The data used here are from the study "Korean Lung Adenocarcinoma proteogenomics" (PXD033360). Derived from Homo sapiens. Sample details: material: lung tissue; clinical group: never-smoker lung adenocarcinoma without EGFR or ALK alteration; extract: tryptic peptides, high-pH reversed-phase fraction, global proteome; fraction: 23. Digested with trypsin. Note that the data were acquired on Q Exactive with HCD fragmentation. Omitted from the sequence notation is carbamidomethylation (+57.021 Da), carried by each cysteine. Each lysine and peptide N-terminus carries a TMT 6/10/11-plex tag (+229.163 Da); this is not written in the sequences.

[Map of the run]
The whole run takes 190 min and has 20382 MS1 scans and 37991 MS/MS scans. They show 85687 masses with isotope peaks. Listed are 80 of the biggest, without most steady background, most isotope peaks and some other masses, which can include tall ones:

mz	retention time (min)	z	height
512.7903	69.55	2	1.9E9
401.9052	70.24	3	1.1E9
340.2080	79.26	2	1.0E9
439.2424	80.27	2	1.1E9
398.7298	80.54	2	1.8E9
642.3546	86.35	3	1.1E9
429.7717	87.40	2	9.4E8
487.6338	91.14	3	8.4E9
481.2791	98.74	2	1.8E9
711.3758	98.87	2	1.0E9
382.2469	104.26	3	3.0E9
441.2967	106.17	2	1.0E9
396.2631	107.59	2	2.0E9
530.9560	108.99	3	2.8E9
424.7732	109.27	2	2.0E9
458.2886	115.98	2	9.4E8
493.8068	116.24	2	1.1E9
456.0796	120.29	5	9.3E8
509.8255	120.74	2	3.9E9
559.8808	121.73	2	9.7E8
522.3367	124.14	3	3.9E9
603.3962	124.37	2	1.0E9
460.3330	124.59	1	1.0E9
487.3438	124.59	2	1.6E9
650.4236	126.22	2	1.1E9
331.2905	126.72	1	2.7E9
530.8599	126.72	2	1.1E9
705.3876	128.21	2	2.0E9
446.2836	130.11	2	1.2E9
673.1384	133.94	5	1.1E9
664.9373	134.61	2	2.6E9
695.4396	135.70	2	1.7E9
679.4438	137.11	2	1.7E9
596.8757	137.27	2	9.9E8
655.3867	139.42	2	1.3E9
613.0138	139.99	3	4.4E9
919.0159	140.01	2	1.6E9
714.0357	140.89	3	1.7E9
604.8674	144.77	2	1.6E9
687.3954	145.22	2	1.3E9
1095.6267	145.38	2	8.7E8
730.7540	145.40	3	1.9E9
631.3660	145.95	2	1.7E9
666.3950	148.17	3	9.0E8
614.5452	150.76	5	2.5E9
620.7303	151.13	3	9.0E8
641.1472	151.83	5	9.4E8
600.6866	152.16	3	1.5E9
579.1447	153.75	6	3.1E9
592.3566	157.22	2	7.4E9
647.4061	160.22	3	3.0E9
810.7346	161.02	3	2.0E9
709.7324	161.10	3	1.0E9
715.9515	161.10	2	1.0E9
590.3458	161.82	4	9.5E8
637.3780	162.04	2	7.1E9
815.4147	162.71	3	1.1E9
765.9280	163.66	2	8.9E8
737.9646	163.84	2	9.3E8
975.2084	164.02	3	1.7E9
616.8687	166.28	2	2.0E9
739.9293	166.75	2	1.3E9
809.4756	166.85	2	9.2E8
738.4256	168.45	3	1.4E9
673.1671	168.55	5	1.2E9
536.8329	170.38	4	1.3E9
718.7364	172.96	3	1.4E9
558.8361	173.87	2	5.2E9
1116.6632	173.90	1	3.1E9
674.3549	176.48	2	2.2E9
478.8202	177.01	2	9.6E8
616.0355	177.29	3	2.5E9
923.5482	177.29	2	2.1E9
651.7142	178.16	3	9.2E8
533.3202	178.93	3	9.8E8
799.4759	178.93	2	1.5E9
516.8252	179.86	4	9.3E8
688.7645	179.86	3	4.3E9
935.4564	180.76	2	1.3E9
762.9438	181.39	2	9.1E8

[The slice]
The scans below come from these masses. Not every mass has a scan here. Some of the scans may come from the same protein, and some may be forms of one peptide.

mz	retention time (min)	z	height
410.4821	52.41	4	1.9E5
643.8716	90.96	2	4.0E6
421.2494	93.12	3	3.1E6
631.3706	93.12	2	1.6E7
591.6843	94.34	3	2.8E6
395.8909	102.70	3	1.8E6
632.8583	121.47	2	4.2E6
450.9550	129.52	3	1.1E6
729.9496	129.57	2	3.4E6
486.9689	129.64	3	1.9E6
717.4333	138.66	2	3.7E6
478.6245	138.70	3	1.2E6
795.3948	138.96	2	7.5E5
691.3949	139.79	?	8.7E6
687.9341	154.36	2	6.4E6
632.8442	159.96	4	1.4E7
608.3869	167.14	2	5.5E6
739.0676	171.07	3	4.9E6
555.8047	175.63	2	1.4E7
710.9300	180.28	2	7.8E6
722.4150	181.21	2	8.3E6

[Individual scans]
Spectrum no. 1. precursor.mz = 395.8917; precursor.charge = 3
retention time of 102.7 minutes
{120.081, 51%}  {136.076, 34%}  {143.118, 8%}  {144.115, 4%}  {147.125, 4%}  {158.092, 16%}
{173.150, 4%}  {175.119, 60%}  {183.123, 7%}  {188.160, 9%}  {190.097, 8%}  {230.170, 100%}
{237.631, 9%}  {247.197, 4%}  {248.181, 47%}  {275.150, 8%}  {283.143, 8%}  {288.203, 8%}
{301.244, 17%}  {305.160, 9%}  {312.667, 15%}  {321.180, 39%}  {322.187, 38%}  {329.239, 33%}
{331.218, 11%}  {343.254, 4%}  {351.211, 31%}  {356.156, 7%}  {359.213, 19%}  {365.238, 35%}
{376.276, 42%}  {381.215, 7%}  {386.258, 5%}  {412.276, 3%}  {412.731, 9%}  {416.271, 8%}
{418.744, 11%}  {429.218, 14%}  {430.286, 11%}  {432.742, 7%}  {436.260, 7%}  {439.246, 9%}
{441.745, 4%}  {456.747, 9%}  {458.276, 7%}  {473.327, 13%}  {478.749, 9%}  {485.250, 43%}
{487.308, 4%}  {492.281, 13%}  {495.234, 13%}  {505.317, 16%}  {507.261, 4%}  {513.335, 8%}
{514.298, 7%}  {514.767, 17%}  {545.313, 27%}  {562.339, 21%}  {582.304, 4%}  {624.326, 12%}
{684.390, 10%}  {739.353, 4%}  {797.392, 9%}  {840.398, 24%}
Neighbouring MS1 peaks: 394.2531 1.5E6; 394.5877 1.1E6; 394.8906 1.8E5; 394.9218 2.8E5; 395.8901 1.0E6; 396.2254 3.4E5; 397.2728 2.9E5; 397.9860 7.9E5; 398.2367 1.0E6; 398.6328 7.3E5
Matches:
1. VTDRYFR, confident
Interpreted peaks:
- Imm-F, 120.08
- Imm-Y, 136.08
- y1-NH3, 158.09
- y1, 175.12
- tag ion, 230.17
- a1, 301.24
- y2-NH3, 305.16
- y4-NH3++, 312.67
- y4++, 321.18
- y2, 322.19
- b1, 329.24
- b4++, 351.21
- b2-H2O, 412.28
- y6++, 429.22
- b2, 430.29
- b5++, 432.74
- y3, 485.25
- b3, 545.31
- y4-NH3, 624.33
- b4-NH3, 684.39
- y5-NH3, 739.35
- y6-NH3, 840.40

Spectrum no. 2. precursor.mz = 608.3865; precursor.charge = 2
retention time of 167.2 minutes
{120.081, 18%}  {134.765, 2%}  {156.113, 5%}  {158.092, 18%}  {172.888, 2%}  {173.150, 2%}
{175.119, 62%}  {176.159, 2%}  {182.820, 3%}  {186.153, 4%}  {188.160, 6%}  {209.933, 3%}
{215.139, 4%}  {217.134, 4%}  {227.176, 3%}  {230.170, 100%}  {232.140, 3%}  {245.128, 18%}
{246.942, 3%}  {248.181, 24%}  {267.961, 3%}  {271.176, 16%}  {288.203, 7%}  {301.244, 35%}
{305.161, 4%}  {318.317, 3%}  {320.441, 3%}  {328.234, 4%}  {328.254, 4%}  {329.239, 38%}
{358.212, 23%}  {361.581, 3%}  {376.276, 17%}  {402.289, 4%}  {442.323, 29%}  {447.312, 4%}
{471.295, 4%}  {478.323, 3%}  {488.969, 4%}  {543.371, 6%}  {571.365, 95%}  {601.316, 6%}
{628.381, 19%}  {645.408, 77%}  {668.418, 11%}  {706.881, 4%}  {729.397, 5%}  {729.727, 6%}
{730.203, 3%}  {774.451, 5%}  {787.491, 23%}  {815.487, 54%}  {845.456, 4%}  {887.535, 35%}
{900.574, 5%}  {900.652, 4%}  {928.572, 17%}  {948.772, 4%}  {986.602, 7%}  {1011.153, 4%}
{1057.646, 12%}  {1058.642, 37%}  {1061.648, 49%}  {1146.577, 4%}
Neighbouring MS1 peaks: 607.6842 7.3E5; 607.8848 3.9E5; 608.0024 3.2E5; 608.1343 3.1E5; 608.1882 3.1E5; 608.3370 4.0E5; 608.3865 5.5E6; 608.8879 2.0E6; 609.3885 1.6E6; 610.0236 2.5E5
Matches:
1. VLEPFLLR, confident
Interpreted peaks:
- Imm-F, 120.08
- y1-NH3, 158.09
- y1, 175.12
- int. PF-CO, 217.13
- int. LL, 227.18
- tag ion, 230.17
- int. PF, 245.13
- y2-NH3, 271.18
- y2, 288.20
- a1, 301.24
- b1, 329.24
- int. PFL, 358.21
- b2, 442.32
- int. PFLL, 471.30
- a3, 543.37
- b3, 571.37
- y5-NH3, 628.38
- y5, 645.41
- b4, 668.42
- y6, 774.45
- a5, 787.49
- b5, 815.49
- y7, 887.54
- a6, 900.57
- b6, 928.57

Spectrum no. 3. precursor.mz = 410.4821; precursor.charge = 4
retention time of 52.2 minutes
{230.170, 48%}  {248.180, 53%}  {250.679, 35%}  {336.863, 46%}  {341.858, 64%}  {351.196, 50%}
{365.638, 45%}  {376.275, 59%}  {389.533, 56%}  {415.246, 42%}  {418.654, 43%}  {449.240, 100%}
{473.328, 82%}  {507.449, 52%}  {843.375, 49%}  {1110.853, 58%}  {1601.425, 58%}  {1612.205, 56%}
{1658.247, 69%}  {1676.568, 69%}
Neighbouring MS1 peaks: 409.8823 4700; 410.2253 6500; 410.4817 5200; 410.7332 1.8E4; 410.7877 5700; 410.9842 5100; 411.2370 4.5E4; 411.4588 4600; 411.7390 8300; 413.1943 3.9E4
Matches: not identified

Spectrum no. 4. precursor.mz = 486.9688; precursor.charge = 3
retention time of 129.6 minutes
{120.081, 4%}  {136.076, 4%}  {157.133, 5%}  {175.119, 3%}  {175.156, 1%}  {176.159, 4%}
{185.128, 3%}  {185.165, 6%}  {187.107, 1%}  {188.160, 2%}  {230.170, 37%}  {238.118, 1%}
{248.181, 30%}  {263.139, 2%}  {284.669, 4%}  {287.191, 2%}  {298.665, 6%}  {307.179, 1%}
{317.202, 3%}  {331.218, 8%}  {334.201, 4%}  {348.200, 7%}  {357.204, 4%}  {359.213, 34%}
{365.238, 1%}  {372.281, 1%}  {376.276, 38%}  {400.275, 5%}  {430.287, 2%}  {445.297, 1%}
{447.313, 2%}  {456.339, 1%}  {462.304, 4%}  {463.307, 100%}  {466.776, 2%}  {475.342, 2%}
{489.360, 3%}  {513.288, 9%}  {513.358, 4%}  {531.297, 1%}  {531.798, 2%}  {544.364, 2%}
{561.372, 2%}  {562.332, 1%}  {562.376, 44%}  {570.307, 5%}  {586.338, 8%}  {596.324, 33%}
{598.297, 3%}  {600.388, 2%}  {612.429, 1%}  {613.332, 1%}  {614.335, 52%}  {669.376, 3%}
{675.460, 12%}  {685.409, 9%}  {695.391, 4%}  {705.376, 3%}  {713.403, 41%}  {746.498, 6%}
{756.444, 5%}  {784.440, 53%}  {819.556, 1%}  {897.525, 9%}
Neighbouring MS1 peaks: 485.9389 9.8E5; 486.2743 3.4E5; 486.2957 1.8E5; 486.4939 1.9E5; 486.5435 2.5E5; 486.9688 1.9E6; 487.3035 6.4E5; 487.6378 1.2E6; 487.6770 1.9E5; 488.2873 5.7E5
Matches:
1. EPGTVALVSK, confident
Interpreted peaks:
- int. AL-CO, 157.13
- int. AL, 185.13
- int. VS, 187.11
- tag ion, 230.17
- a1, 331.22
- b1, 359.21
- y5-NH3++, 365.24
- y1, 376.28
- y2-H2O, 445.30
- y2, 463.31
- b3, 513.29
- y3-H2O, 544.36
- y3, 562.38
- a4, 586.34
- b4-H2O, 596.32
- b4, 614.34
- y4, 675.46
- a5, 685.41
- b5-H2O, 695.39
- b5, 713.40
- y5, 746.50
- a6, 756.44
- b6, 784.44
- b7, 897.53

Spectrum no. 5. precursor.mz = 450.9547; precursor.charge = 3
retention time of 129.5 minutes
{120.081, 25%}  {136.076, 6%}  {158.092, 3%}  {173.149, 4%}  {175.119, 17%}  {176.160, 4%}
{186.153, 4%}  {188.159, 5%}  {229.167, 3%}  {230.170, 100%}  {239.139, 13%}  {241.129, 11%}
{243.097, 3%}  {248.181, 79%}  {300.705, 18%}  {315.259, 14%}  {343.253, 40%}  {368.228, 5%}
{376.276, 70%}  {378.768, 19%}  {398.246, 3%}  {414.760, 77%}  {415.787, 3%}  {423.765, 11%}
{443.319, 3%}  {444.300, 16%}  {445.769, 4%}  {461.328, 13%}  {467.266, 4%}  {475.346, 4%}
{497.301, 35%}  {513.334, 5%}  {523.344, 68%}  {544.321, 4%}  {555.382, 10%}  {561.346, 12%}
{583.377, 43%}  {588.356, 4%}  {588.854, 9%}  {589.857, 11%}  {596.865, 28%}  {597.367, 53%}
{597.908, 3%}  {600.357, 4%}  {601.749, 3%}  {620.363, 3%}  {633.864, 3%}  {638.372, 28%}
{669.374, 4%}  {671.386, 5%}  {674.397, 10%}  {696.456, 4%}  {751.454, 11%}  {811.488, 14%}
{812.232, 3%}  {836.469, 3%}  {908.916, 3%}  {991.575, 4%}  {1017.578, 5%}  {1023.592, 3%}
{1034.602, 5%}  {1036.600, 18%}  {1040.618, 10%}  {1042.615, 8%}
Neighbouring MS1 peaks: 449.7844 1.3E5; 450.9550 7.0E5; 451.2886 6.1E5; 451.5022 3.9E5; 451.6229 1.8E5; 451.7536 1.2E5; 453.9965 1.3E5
Matches:
1. ITRLDFK, confident
Interpreted peaks:
- Imm-F, 120.08
- tag ion, 230.17
- b3++, 300.71
- a1, 315.26
- b1, 343.25
- y1, 376.28
- b5++, 414.76
- b2, 444.30
- y5-NH3++, 445.77
- y2, 523.34
- b3-NH3, 583.38
- y3-H2O, 620.36
- y3, 638.37
- b4-NH3, 696.46
- y4, 751.45
- b5-NH3, 811.49
- y6-NH3, 991.58

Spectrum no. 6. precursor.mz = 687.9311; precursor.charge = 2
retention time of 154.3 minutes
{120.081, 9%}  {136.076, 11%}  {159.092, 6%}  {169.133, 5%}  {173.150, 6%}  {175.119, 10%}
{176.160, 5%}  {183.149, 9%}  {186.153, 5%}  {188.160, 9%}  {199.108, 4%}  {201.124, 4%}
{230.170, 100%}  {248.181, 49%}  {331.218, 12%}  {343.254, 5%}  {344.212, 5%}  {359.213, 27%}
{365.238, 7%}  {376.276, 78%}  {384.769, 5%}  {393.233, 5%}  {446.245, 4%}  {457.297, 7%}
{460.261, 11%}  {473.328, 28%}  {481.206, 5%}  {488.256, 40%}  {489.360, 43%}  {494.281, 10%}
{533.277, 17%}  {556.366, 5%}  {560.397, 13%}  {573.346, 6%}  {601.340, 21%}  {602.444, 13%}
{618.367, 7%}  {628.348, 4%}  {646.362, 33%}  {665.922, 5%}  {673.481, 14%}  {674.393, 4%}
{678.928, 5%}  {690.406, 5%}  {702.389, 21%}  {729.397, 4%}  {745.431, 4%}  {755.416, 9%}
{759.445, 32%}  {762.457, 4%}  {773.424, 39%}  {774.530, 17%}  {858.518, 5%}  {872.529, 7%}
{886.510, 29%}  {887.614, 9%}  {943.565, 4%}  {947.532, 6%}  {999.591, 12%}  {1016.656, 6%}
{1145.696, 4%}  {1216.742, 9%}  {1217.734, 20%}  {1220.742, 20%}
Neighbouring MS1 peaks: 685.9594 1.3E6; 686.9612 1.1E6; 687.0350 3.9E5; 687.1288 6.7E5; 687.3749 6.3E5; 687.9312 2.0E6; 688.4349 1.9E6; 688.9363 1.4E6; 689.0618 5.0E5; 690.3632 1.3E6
Matches:
1. EELTAILK, confident
Interpreted peaks:
- tag ion, 230.17
- a1, 331.22
- b1, 359.21
- y1, 376.28
- a2, 460.26
- b2, 488.26
- y2, 489.36
- a3, 573.35
- b3, 601.34
- y3, 602.44
- y4, 673.48
- a4, 674.39
- precursor-H2O++, 678.93
- b4, 702.39
- a5, 745.43
- b5-H2O, 755.42
- b5, 773.42
- y5, 774.53
- a6, 858.52
- b6, 886.51
- y6, 887.61
- b7, 999.59
- y7, 1016.66

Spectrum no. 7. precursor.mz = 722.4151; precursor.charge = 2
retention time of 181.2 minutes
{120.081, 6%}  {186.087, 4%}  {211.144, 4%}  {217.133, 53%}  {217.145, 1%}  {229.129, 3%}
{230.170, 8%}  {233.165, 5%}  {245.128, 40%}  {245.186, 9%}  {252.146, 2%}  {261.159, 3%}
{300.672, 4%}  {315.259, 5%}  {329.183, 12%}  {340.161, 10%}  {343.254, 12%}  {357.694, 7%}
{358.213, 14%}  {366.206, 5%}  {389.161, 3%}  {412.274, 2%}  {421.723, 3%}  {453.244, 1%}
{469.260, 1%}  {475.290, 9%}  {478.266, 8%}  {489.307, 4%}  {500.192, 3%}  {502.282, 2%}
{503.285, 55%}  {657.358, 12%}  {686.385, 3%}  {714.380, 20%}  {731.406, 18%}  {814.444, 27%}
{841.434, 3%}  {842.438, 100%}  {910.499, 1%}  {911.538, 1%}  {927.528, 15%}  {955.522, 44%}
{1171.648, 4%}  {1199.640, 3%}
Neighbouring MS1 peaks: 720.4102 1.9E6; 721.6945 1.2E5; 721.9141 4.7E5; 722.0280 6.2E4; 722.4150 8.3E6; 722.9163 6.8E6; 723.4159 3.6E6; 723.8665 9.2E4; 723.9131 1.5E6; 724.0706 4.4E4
Matches:
1. LCPGGQLPFLL, confident
Interpreted peaks:
- Imm-F, 120.08
- int. GQ, 186.09
- int. LP, 211.14
- int. PF-CO, 217.13
- tag ion, 230.17
- int. FL-CO, 233.17
- int. PF, 245.13
- y2, 245.19
- int. FL, 261.16
- a1, 315.26
- int. PGGQ, 340.16
- b1, 343.25
- int. LPF, 358.21
- int. PGGQL, 453.24
- a2, 475.29
- y4, 489.31
- b2, 503.29
- b4, 657.36
- a5, 686.39
- b5, 714.38
- a6, 814.44
- b6, 842.44
- a7, 927.53
- b7, 955.52
- a9, 1171.65
- b9, 1199.64

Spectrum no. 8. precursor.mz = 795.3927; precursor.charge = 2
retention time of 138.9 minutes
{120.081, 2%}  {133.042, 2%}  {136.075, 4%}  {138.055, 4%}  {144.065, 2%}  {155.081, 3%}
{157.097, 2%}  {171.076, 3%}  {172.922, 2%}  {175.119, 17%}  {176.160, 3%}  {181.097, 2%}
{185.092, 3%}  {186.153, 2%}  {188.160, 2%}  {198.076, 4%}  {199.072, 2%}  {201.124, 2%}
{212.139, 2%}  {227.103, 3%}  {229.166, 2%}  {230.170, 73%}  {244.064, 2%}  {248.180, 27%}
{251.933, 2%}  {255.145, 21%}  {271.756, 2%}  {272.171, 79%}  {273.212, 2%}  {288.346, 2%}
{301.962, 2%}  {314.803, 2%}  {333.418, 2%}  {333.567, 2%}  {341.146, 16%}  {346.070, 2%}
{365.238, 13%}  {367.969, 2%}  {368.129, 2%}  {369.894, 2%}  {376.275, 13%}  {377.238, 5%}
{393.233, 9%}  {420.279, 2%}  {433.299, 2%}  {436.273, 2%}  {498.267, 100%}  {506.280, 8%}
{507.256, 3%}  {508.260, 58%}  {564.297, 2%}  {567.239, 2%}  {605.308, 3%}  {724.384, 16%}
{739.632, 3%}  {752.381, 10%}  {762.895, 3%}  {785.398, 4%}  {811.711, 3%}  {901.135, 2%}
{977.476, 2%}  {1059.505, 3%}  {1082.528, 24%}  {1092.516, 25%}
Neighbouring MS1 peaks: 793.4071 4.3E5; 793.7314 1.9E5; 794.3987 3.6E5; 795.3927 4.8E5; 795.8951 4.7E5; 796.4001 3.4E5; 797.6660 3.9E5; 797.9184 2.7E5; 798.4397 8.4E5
Matches:
1. YDPFPAGDPEPR, confident
Interpreted peaks:
- Imm-F, 120.08
- Imm-Y, 136.08
- y1, 175.12
- int. PE, 227.10
- tag ion, 230.17
- y2-NH3, 255.15
- y2, 272.17
- int. PAGD, 341.15
- a1, 365.24
- b1, 393.23
- y4, 498.27
- b2, 508.26
- int. PAGDPE, 567.24
- b3, 605.31
- a4, 724.38
- b4, 752.38
- y10, 1082.53
- b8, 1092.52

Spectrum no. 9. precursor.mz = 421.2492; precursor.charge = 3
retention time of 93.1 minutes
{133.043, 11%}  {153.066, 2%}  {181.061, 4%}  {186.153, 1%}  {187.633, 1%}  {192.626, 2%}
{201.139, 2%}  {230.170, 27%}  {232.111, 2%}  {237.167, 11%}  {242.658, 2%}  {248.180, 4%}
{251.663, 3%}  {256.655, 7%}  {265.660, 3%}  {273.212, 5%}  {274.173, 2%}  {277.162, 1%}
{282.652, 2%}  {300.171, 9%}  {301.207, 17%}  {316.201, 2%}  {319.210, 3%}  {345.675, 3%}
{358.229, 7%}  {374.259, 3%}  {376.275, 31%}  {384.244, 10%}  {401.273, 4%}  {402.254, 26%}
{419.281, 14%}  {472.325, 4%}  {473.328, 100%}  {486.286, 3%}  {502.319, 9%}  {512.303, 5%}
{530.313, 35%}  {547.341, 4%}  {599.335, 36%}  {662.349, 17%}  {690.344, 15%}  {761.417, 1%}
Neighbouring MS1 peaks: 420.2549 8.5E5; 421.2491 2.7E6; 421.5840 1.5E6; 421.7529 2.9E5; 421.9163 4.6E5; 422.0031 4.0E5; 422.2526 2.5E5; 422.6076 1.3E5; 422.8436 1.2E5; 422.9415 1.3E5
Matches:
1. ATQCVPK, confident
Interpreted peaks:
- Imm-C(cam), 133.04
- tag ion, 230.17
- y2++, 237.17
- a1, 273.21
- b1, 301.21
- a2, 374.26
- y1, 376.28
- b2-H2O, 384.24
- b2, 402.25
- y2, 473.33
- a3, 502.32
- b3-H2O, 512.30
- b3, 530.31
- a4, 662.35
- b4, 690.34

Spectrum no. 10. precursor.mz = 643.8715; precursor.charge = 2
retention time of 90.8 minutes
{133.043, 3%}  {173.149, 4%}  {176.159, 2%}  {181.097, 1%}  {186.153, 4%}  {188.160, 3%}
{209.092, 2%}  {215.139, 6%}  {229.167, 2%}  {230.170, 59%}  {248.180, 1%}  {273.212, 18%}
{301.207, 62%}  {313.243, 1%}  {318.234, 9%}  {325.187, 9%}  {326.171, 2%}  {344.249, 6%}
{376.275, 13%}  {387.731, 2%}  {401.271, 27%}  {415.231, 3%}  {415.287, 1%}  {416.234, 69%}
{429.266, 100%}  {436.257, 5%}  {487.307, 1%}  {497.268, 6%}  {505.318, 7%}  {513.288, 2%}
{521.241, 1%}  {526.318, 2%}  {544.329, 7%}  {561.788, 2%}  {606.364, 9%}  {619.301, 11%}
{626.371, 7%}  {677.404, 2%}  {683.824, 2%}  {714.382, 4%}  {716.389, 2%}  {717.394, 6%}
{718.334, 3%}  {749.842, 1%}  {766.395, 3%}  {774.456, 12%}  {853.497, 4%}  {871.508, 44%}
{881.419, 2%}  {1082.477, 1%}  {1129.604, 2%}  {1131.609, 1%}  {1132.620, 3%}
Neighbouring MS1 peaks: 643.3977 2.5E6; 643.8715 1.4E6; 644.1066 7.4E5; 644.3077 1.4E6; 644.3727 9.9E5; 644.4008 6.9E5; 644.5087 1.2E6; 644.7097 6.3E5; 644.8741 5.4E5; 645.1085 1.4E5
Matches:
1. ADPPATEK, confident
Interpreted peaks:
- tag ion, 230.17
- a1, 273.21
- b1, 301.21
- y1, 376.28
- y5++, 387.73
- b2, 416.23
- y6++, 436.26
- y2-H2O, 487.31
- y2, 505.32
- b3, 513.29
- y3, 606.36
- y4, 677.40
- y5, 774.46
- y6-H2O, 853.50
- y6, 871.51

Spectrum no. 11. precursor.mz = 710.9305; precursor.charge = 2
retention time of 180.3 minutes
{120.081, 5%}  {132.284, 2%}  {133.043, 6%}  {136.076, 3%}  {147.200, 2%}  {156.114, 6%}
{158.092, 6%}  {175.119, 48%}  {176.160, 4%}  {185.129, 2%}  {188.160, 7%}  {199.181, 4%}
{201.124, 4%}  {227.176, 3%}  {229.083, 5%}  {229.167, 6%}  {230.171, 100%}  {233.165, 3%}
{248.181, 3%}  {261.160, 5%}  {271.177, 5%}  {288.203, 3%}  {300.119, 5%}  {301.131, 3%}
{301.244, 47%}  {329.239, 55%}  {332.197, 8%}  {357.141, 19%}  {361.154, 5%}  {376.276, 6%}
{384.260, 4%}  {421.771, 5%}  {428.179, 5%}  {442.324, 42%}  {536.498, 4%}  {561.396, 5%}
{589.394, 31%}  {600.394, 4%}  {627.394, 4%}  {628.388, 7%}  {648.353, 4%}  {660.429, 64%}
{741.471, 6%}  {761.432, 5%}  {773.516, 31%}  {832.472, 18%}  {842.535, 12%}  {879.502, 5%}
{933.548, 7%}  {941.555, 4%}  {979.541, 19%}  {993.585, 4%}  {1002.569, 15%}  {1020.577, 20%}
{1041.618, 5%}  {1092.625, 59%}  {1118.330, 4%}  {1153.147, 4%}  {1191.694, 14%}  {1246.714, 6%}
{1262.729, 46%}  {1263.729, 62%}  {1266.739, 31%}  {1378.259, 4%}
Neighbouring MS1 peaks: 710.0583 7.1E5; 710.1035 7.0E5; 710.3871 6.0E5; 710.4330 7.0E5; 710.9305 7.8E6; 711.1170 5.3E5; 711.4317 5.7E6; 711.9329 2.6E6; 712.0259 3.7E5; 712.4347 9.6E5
Matches:
1. VLFALCSLLR, confident
Interpreted peaks:
- Imm-F, 120.08
- Imm-C(cam), 133.04
- y1-NH3, 158.09
- y1, 175.12
- int. AL, 185.13
- int. LL-CO, 199.18
- int. SL, 201.12
- int. LL, 227.18
- tag ion, 230.17
- int. LF-CO, 233.17
- int. LF, 261.16
- y2-NH3, 271.18
- y2, 288.20
- a1, 301.24
- b1, 329.24
- int. LFA, 332.20
- int. LCS, 361.15
- y3-NH3, 384.26
- b2, 442.32
- a3, 561.40
- b3, 589.39
- y5, 648.35
- b4, 660.43
- y6, 761.43
- b5, 773.52
- y7, 832.47
- b6, 933.55
- y8, 979.54
- b7-H2O, 1002.57
- b7, 1020.58
- y9, 1092.63

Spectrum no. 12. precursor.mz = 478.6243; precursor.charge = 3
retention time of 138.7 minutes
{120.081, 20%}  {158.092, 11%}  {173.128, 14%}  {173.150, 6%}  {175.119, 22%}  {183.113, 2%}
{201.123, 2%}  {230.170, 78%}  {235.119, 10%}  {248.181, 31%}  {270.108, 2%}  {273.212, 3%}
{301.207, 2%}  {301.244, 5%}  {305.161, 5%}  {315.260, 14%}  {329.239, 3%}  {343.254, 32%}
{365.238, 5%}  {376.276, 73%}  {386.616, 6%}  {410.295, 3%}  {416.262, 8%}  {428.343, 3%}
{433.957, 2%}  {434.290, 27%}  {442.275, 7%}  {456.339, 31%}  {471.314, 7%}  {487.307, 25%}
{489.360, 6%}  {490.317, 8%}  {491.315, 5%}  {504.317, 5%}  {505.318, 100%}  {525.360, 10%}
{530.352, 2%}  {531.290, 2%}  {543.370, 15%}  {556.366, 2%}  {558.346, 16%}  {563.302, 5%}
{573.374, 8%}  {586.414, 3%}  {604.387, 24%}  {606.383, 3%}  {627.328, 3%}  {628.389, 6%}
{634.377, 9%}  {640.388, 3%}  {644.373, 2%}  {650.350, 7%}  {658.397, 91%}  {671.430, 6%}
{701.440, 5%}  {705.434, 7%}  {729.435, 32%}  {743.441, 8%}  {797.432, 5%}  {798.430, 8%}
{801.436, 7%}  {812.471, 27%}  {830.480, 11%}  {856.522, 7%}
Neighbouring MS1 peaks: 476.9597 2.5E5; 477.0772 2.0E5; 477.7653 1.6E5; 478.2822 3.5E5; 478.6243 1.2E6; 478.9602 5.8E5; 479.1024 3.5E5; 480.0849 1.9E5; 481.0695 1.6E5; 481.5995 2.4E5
Matches:
1. LLSDATVEK, confident
Interpreted peaks:
- int. LS-CO, 173.13
- int. LS-H2O, 183.11
- int. LS, 201.12
- tag ion, 230.17
- a1, 315.26
- b1, 343.25
- y1, 376.28
- a2, 428.34
- b2, 456.34
- y2-H2O, 487.31
- y2, 505.32
- b3-H2O, 525.36
- b3, 543.37
- y3, 604.39
- b4-H2O, 640.39
- b4, 658.40
- a5, 701.44
- y4, 705.43
- b5, 729.44
- b6-H2O, 812.47
- b6, 830.48

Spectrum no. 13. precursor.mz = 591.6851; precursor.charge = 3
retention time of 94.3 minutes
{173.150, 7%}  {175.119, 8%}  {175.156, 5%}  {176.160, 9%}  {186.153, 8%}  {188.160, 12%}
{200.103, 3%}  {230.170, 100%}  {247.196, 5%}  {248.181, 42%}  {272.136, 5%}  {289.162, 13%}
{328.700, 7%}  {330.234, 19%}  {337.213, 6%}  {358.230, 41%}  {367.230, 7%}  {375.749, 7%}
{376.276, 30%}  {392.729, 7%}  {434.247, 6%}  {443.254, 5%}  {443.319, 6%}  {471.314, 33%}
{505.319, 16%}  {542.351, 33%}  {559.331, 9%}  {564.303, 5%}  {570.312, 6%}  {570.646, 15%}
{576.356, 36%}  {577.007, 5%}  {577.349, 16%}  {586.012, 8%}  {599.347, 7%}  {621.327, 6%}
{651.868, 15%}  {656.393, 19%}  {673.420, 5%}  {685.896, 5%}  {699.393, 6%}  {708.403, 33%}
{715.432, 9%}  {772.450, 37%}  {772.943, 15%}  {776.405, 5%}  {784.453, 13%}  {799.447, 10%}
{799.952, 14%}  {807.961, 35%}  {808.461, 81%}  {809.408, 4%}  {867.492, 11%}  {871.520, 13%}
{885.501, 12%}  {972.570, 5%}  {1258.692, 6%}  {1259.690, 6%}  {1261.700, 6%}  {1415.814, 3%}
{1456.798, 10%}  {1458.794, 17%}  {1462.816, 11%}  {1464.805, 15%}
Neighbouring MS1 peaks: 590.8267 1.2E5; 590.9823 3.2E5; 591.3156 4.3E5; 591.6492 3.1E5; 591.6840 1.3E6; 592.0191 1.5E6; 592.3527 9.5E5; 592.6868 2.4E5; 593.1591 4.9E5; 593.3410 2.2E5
Matches:
1. QLANQTVGRAEK, confident
Interpreted peaks:
- tag ion, 230.17
- a1, 330.23
- b1, 358.23
- y1, 376.28
- a2, 443.32
- b2, 471.31
- y2, 505.32
- b3, 542.35
- y8++, 559.33
- y3, 576.36
- precursor-NH3+++, 586.01
- b9++, 599.35
- y10++, 651.87
- b4, 656.39
- b11++, 699.39
- y4-NH3, 715.43
- y5-NH3, 772.45
- b5, 784.45
- b6-H2O, 867.49
- y6-NH3, 871.52
- b6, 885.50
- y7-NH3, 972.57
- y11, 1415.81

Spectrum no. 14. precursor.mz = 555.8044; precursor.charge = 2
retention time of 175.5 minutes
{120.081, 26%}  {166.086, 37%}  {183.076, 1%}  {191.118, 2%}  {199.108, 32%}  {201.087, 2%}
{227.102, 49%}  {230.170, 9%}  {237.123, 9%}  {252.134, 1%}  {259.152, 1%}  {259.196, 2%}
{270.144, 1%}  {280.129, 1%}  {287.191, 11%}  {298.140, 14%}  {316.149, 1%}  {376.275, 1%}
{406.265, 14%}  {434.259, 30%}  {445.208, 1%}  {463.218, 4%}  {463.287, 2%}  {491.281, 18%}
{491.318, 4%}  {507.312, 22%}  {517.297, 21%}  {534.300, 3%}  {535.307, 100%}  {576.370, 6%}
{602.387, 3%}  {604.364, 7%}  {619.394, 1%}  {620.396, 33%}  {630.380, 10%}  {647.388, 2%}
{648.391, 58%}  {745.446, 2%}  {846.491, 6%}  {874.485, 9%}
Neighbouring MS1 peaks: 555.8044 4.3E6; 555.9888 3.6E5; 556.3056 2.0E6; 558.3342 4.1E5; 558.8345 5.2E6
Matches:
1. GFTIPEAF, confident
Interpreted peaks:
- Imm-F, 120.08
- y1, 166.09
- int. EA-H2O, 183.08
- int. PE-CO, 199.11
- int. EA, 201.09
- int. PE, 227.10
- tag ion, 230.17
- y2, 237.12
- a1, 259.20
- int. PEA-H2O, 280.13
- b1, 287.19
- int. PEA, 298.14
- a2, 406.27
- b2, 434.26
- y4-H2O, 445.21
- y4, 463.22
- a3, 507.31
- b3-H2O, 517.30
- b3, 535.31
- a4, 620.40
- b4-H2O, 630.38
- b4, 648.39
- b5, 745.45
- a6, 846.49
- b6, 874.49

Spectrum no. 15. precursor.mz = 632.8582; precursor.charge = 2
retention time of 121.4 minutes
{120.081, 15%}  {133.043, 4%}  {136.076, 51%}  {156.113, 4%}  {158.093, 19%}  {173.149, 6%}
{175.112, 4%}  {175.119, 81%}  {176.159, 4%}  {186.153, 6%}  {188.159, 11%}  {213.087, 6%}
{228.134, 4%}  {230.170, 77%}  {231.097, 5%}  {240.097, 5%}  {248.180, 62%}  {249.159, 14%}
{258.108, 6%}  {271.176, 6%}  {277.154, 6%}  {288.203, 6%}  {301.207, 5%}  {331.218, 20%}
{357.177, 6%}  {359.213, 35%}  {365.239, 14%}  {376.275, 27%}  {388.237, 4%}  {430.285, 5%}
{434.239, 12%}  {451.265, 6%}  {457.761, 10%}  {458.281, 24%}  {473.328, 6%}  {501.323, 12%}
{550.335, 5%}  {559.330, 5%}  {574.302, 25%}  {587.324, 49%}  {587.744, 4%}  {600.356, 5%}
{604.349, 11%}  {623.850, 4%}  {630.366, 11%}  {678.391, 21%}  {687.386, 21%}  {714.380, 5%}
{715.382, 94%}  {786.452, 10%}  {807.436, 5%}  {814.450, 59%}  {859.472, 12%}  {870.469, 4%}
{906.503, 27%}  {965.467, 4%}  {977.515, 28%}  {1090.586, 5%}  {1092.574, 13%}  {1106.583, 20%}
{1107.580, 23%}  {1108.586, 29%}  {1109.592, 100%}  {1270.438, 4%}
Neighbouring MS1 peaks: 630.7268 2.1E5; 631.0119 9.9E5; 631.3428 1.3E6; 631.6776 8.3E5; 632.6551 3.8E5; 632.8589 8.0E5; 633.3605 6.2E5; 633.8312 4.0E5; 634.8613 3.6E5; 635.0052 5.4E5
Matches:
1. EVEQVYLR, confident
Interpreted peaks:
- Imm-Y, 136.08
- y1-NH3, 158.09
- y1, 175.12
- int. QV, 228.13
- tag ion, 230.17
- int. EQ-H2O, 240.10
- int. YL-CO, 249.16
- int. EQ, 258.11
- y2-NH3, 271.18
- int. YL, 277.15
- y2, 288.20
- a1, 331.22
- int. VEQ, 357.18
- b1, 359.21
- a2, 430.29
- y3-NH3, 434.24
- y3, 451.27
- b2, 458.28
- y4, 550.34
- a3, 559.33
- b3, 587.32
- precursor-H2O++, 623.85
- y5, 678.39
- a4, 687.39
- b4, 715.38
- a5, 786.45
- y6, 807.44
- b5, 814.45
- y7, 906.50
- b6, 977.52

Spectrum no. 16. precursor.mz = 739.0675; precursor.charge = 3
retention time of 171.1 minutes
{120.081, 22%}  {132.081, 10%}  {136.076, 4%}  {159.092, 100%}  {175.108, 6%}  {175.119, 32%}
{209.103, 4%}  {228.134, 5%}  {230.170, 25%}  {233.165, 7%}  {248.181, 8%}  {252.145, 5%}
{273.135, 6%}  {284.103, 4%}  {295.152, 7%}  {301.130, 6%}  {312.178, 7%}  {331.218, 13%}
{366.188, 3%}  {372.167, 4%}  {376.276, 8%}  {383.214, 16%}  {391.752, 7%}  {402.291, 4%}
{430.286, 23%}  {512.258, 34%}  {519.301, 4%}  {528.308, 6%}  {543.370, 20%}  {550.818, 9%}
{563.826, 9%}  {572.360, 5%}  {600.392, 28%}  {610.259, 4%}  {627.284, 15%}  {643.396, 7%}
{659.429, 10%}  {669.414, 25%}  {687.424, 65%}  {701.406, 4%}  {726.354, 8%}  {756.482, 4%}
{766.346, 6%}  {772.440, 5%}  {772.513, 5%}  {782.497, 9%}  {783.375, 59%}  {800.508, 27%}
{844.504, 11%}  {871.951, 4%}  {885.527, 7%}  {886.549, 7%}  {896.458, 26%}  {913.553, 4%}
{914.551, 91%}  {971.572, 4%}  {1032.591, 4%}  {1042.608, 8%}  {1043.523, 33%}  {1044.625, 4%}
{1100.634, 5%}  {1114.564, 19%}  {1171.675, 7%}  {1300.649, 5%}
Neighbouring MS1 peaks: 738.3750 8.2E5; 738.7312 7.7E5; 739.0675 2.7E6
Matches:
1. TVLGSINWAFLGVDEAHR picked at isotope +1, confident
Interpreted peaks:
- Imm-F, 120.08
- Imm-W, 159.09
- y1, 175.12
- int. AH, 209.10
- int. IN, 228.13
- tag ion, 230.17
- int. NW-CO, 273.14
- y2-NH3, 295.15
- int. NW, 301.13
- y2, 312.18
- b1, 331.22
- y3-NH3, 366.19
- int. NWA, 372.17
- y3, 383.21
- a2, 402.29
- b2, 430.29
- y4, 512.26
- b3, 543.37
- b4, 600.39
- y5-NH3, 610.26
- y5, 627.28
- a5, 659.43
- b5-H2O, 669.41
- b5, 687.42
- y6, 726.35
- y7-NH3, 766.35
- a6, 772.51
- b6-H2O, 782.50
- y7, 783.38
- b6, 800.51
- y8, 896.46
- b7, 914.55
- y9, 1043.52
- b8, 1100.63
- y10, 1114.56
- b9, 1171.68
- y11, 1300.65

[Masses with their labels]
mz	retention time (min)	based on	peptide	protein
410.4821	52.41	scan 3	no label	-
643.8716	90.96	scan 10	ADPPATEK	GRPEL1
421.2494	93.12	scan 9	ATQCVPK	GRPEL1
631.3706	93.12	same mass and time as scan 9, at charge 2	ATQCVPK	GRPEL1
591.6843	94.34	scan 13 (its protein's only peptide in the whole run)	QLANQTVGRAEK	ARHGAP17 (or a close relative) (rests on one peptide)
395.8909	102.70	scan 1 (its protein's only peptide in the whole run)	VTDRYFR	MRPL20 (rests on one peptide)
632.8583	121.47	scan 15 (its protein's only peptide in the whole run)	EVEQVYLR	METRNL (rests on one peptide)
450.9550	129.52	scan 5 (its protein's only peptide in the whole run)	ITRLDFK	EPB41L5 (rests on one peptide)
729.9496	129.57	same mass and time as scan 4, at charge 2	EPGTVALVSK	GRPEL1
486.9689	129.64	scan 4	EPGTVALVSK	GRPEL1
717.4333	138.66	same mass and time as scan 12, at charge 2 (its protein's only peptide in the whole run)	LLSDATVEK	FAM50A (rests on one peptide)
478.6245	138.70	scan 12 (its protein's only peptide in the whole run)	LLSDATVEK	FAM50A (rests on one peptide)
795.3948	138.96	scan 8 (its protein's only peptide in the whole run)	YDPFPAGDPEPR	GDF10 (rests on one peptide)
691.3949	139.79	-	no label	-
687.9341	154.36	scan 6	EELTAILK	CHD2
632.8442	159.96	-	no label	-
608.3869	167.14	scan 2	VLEPFLLR	CHD2
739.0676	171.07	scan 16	TVLGSINWAFLGVDEAHR picked at isotope +1	CHD2
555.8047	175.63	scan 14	GFTIPEAF	CLIC1
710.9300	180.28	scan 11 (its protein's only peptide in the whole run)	VLFALCSLLR	SIL1 (rests on one peptide)
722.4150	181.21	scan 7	LCPGGQLPFLL	CLIC1

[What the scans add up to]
- Scans 2, 6 and 16: 3 peptides of Chromodomain-helicase-DNA-binding protein 2 (CHD2, O14647). These scans cover residues 604-621, 692-699 and 966-973 of its 1828 residues.
- Scans 4, 9 and 10: 3 peptides of GrpE protein homolog 1, mitochondrial (GRPEL1, Q9HAV7). These scans cover residues 51-58, 121-127 and 187-196 of its 217 residues.
- Scans 7 and 14: 2 peptides of Chloride intracellular channel protein 1 (CLIC1, O00299). These scans cover residues 58-68 and 196-203 of its 241 residues.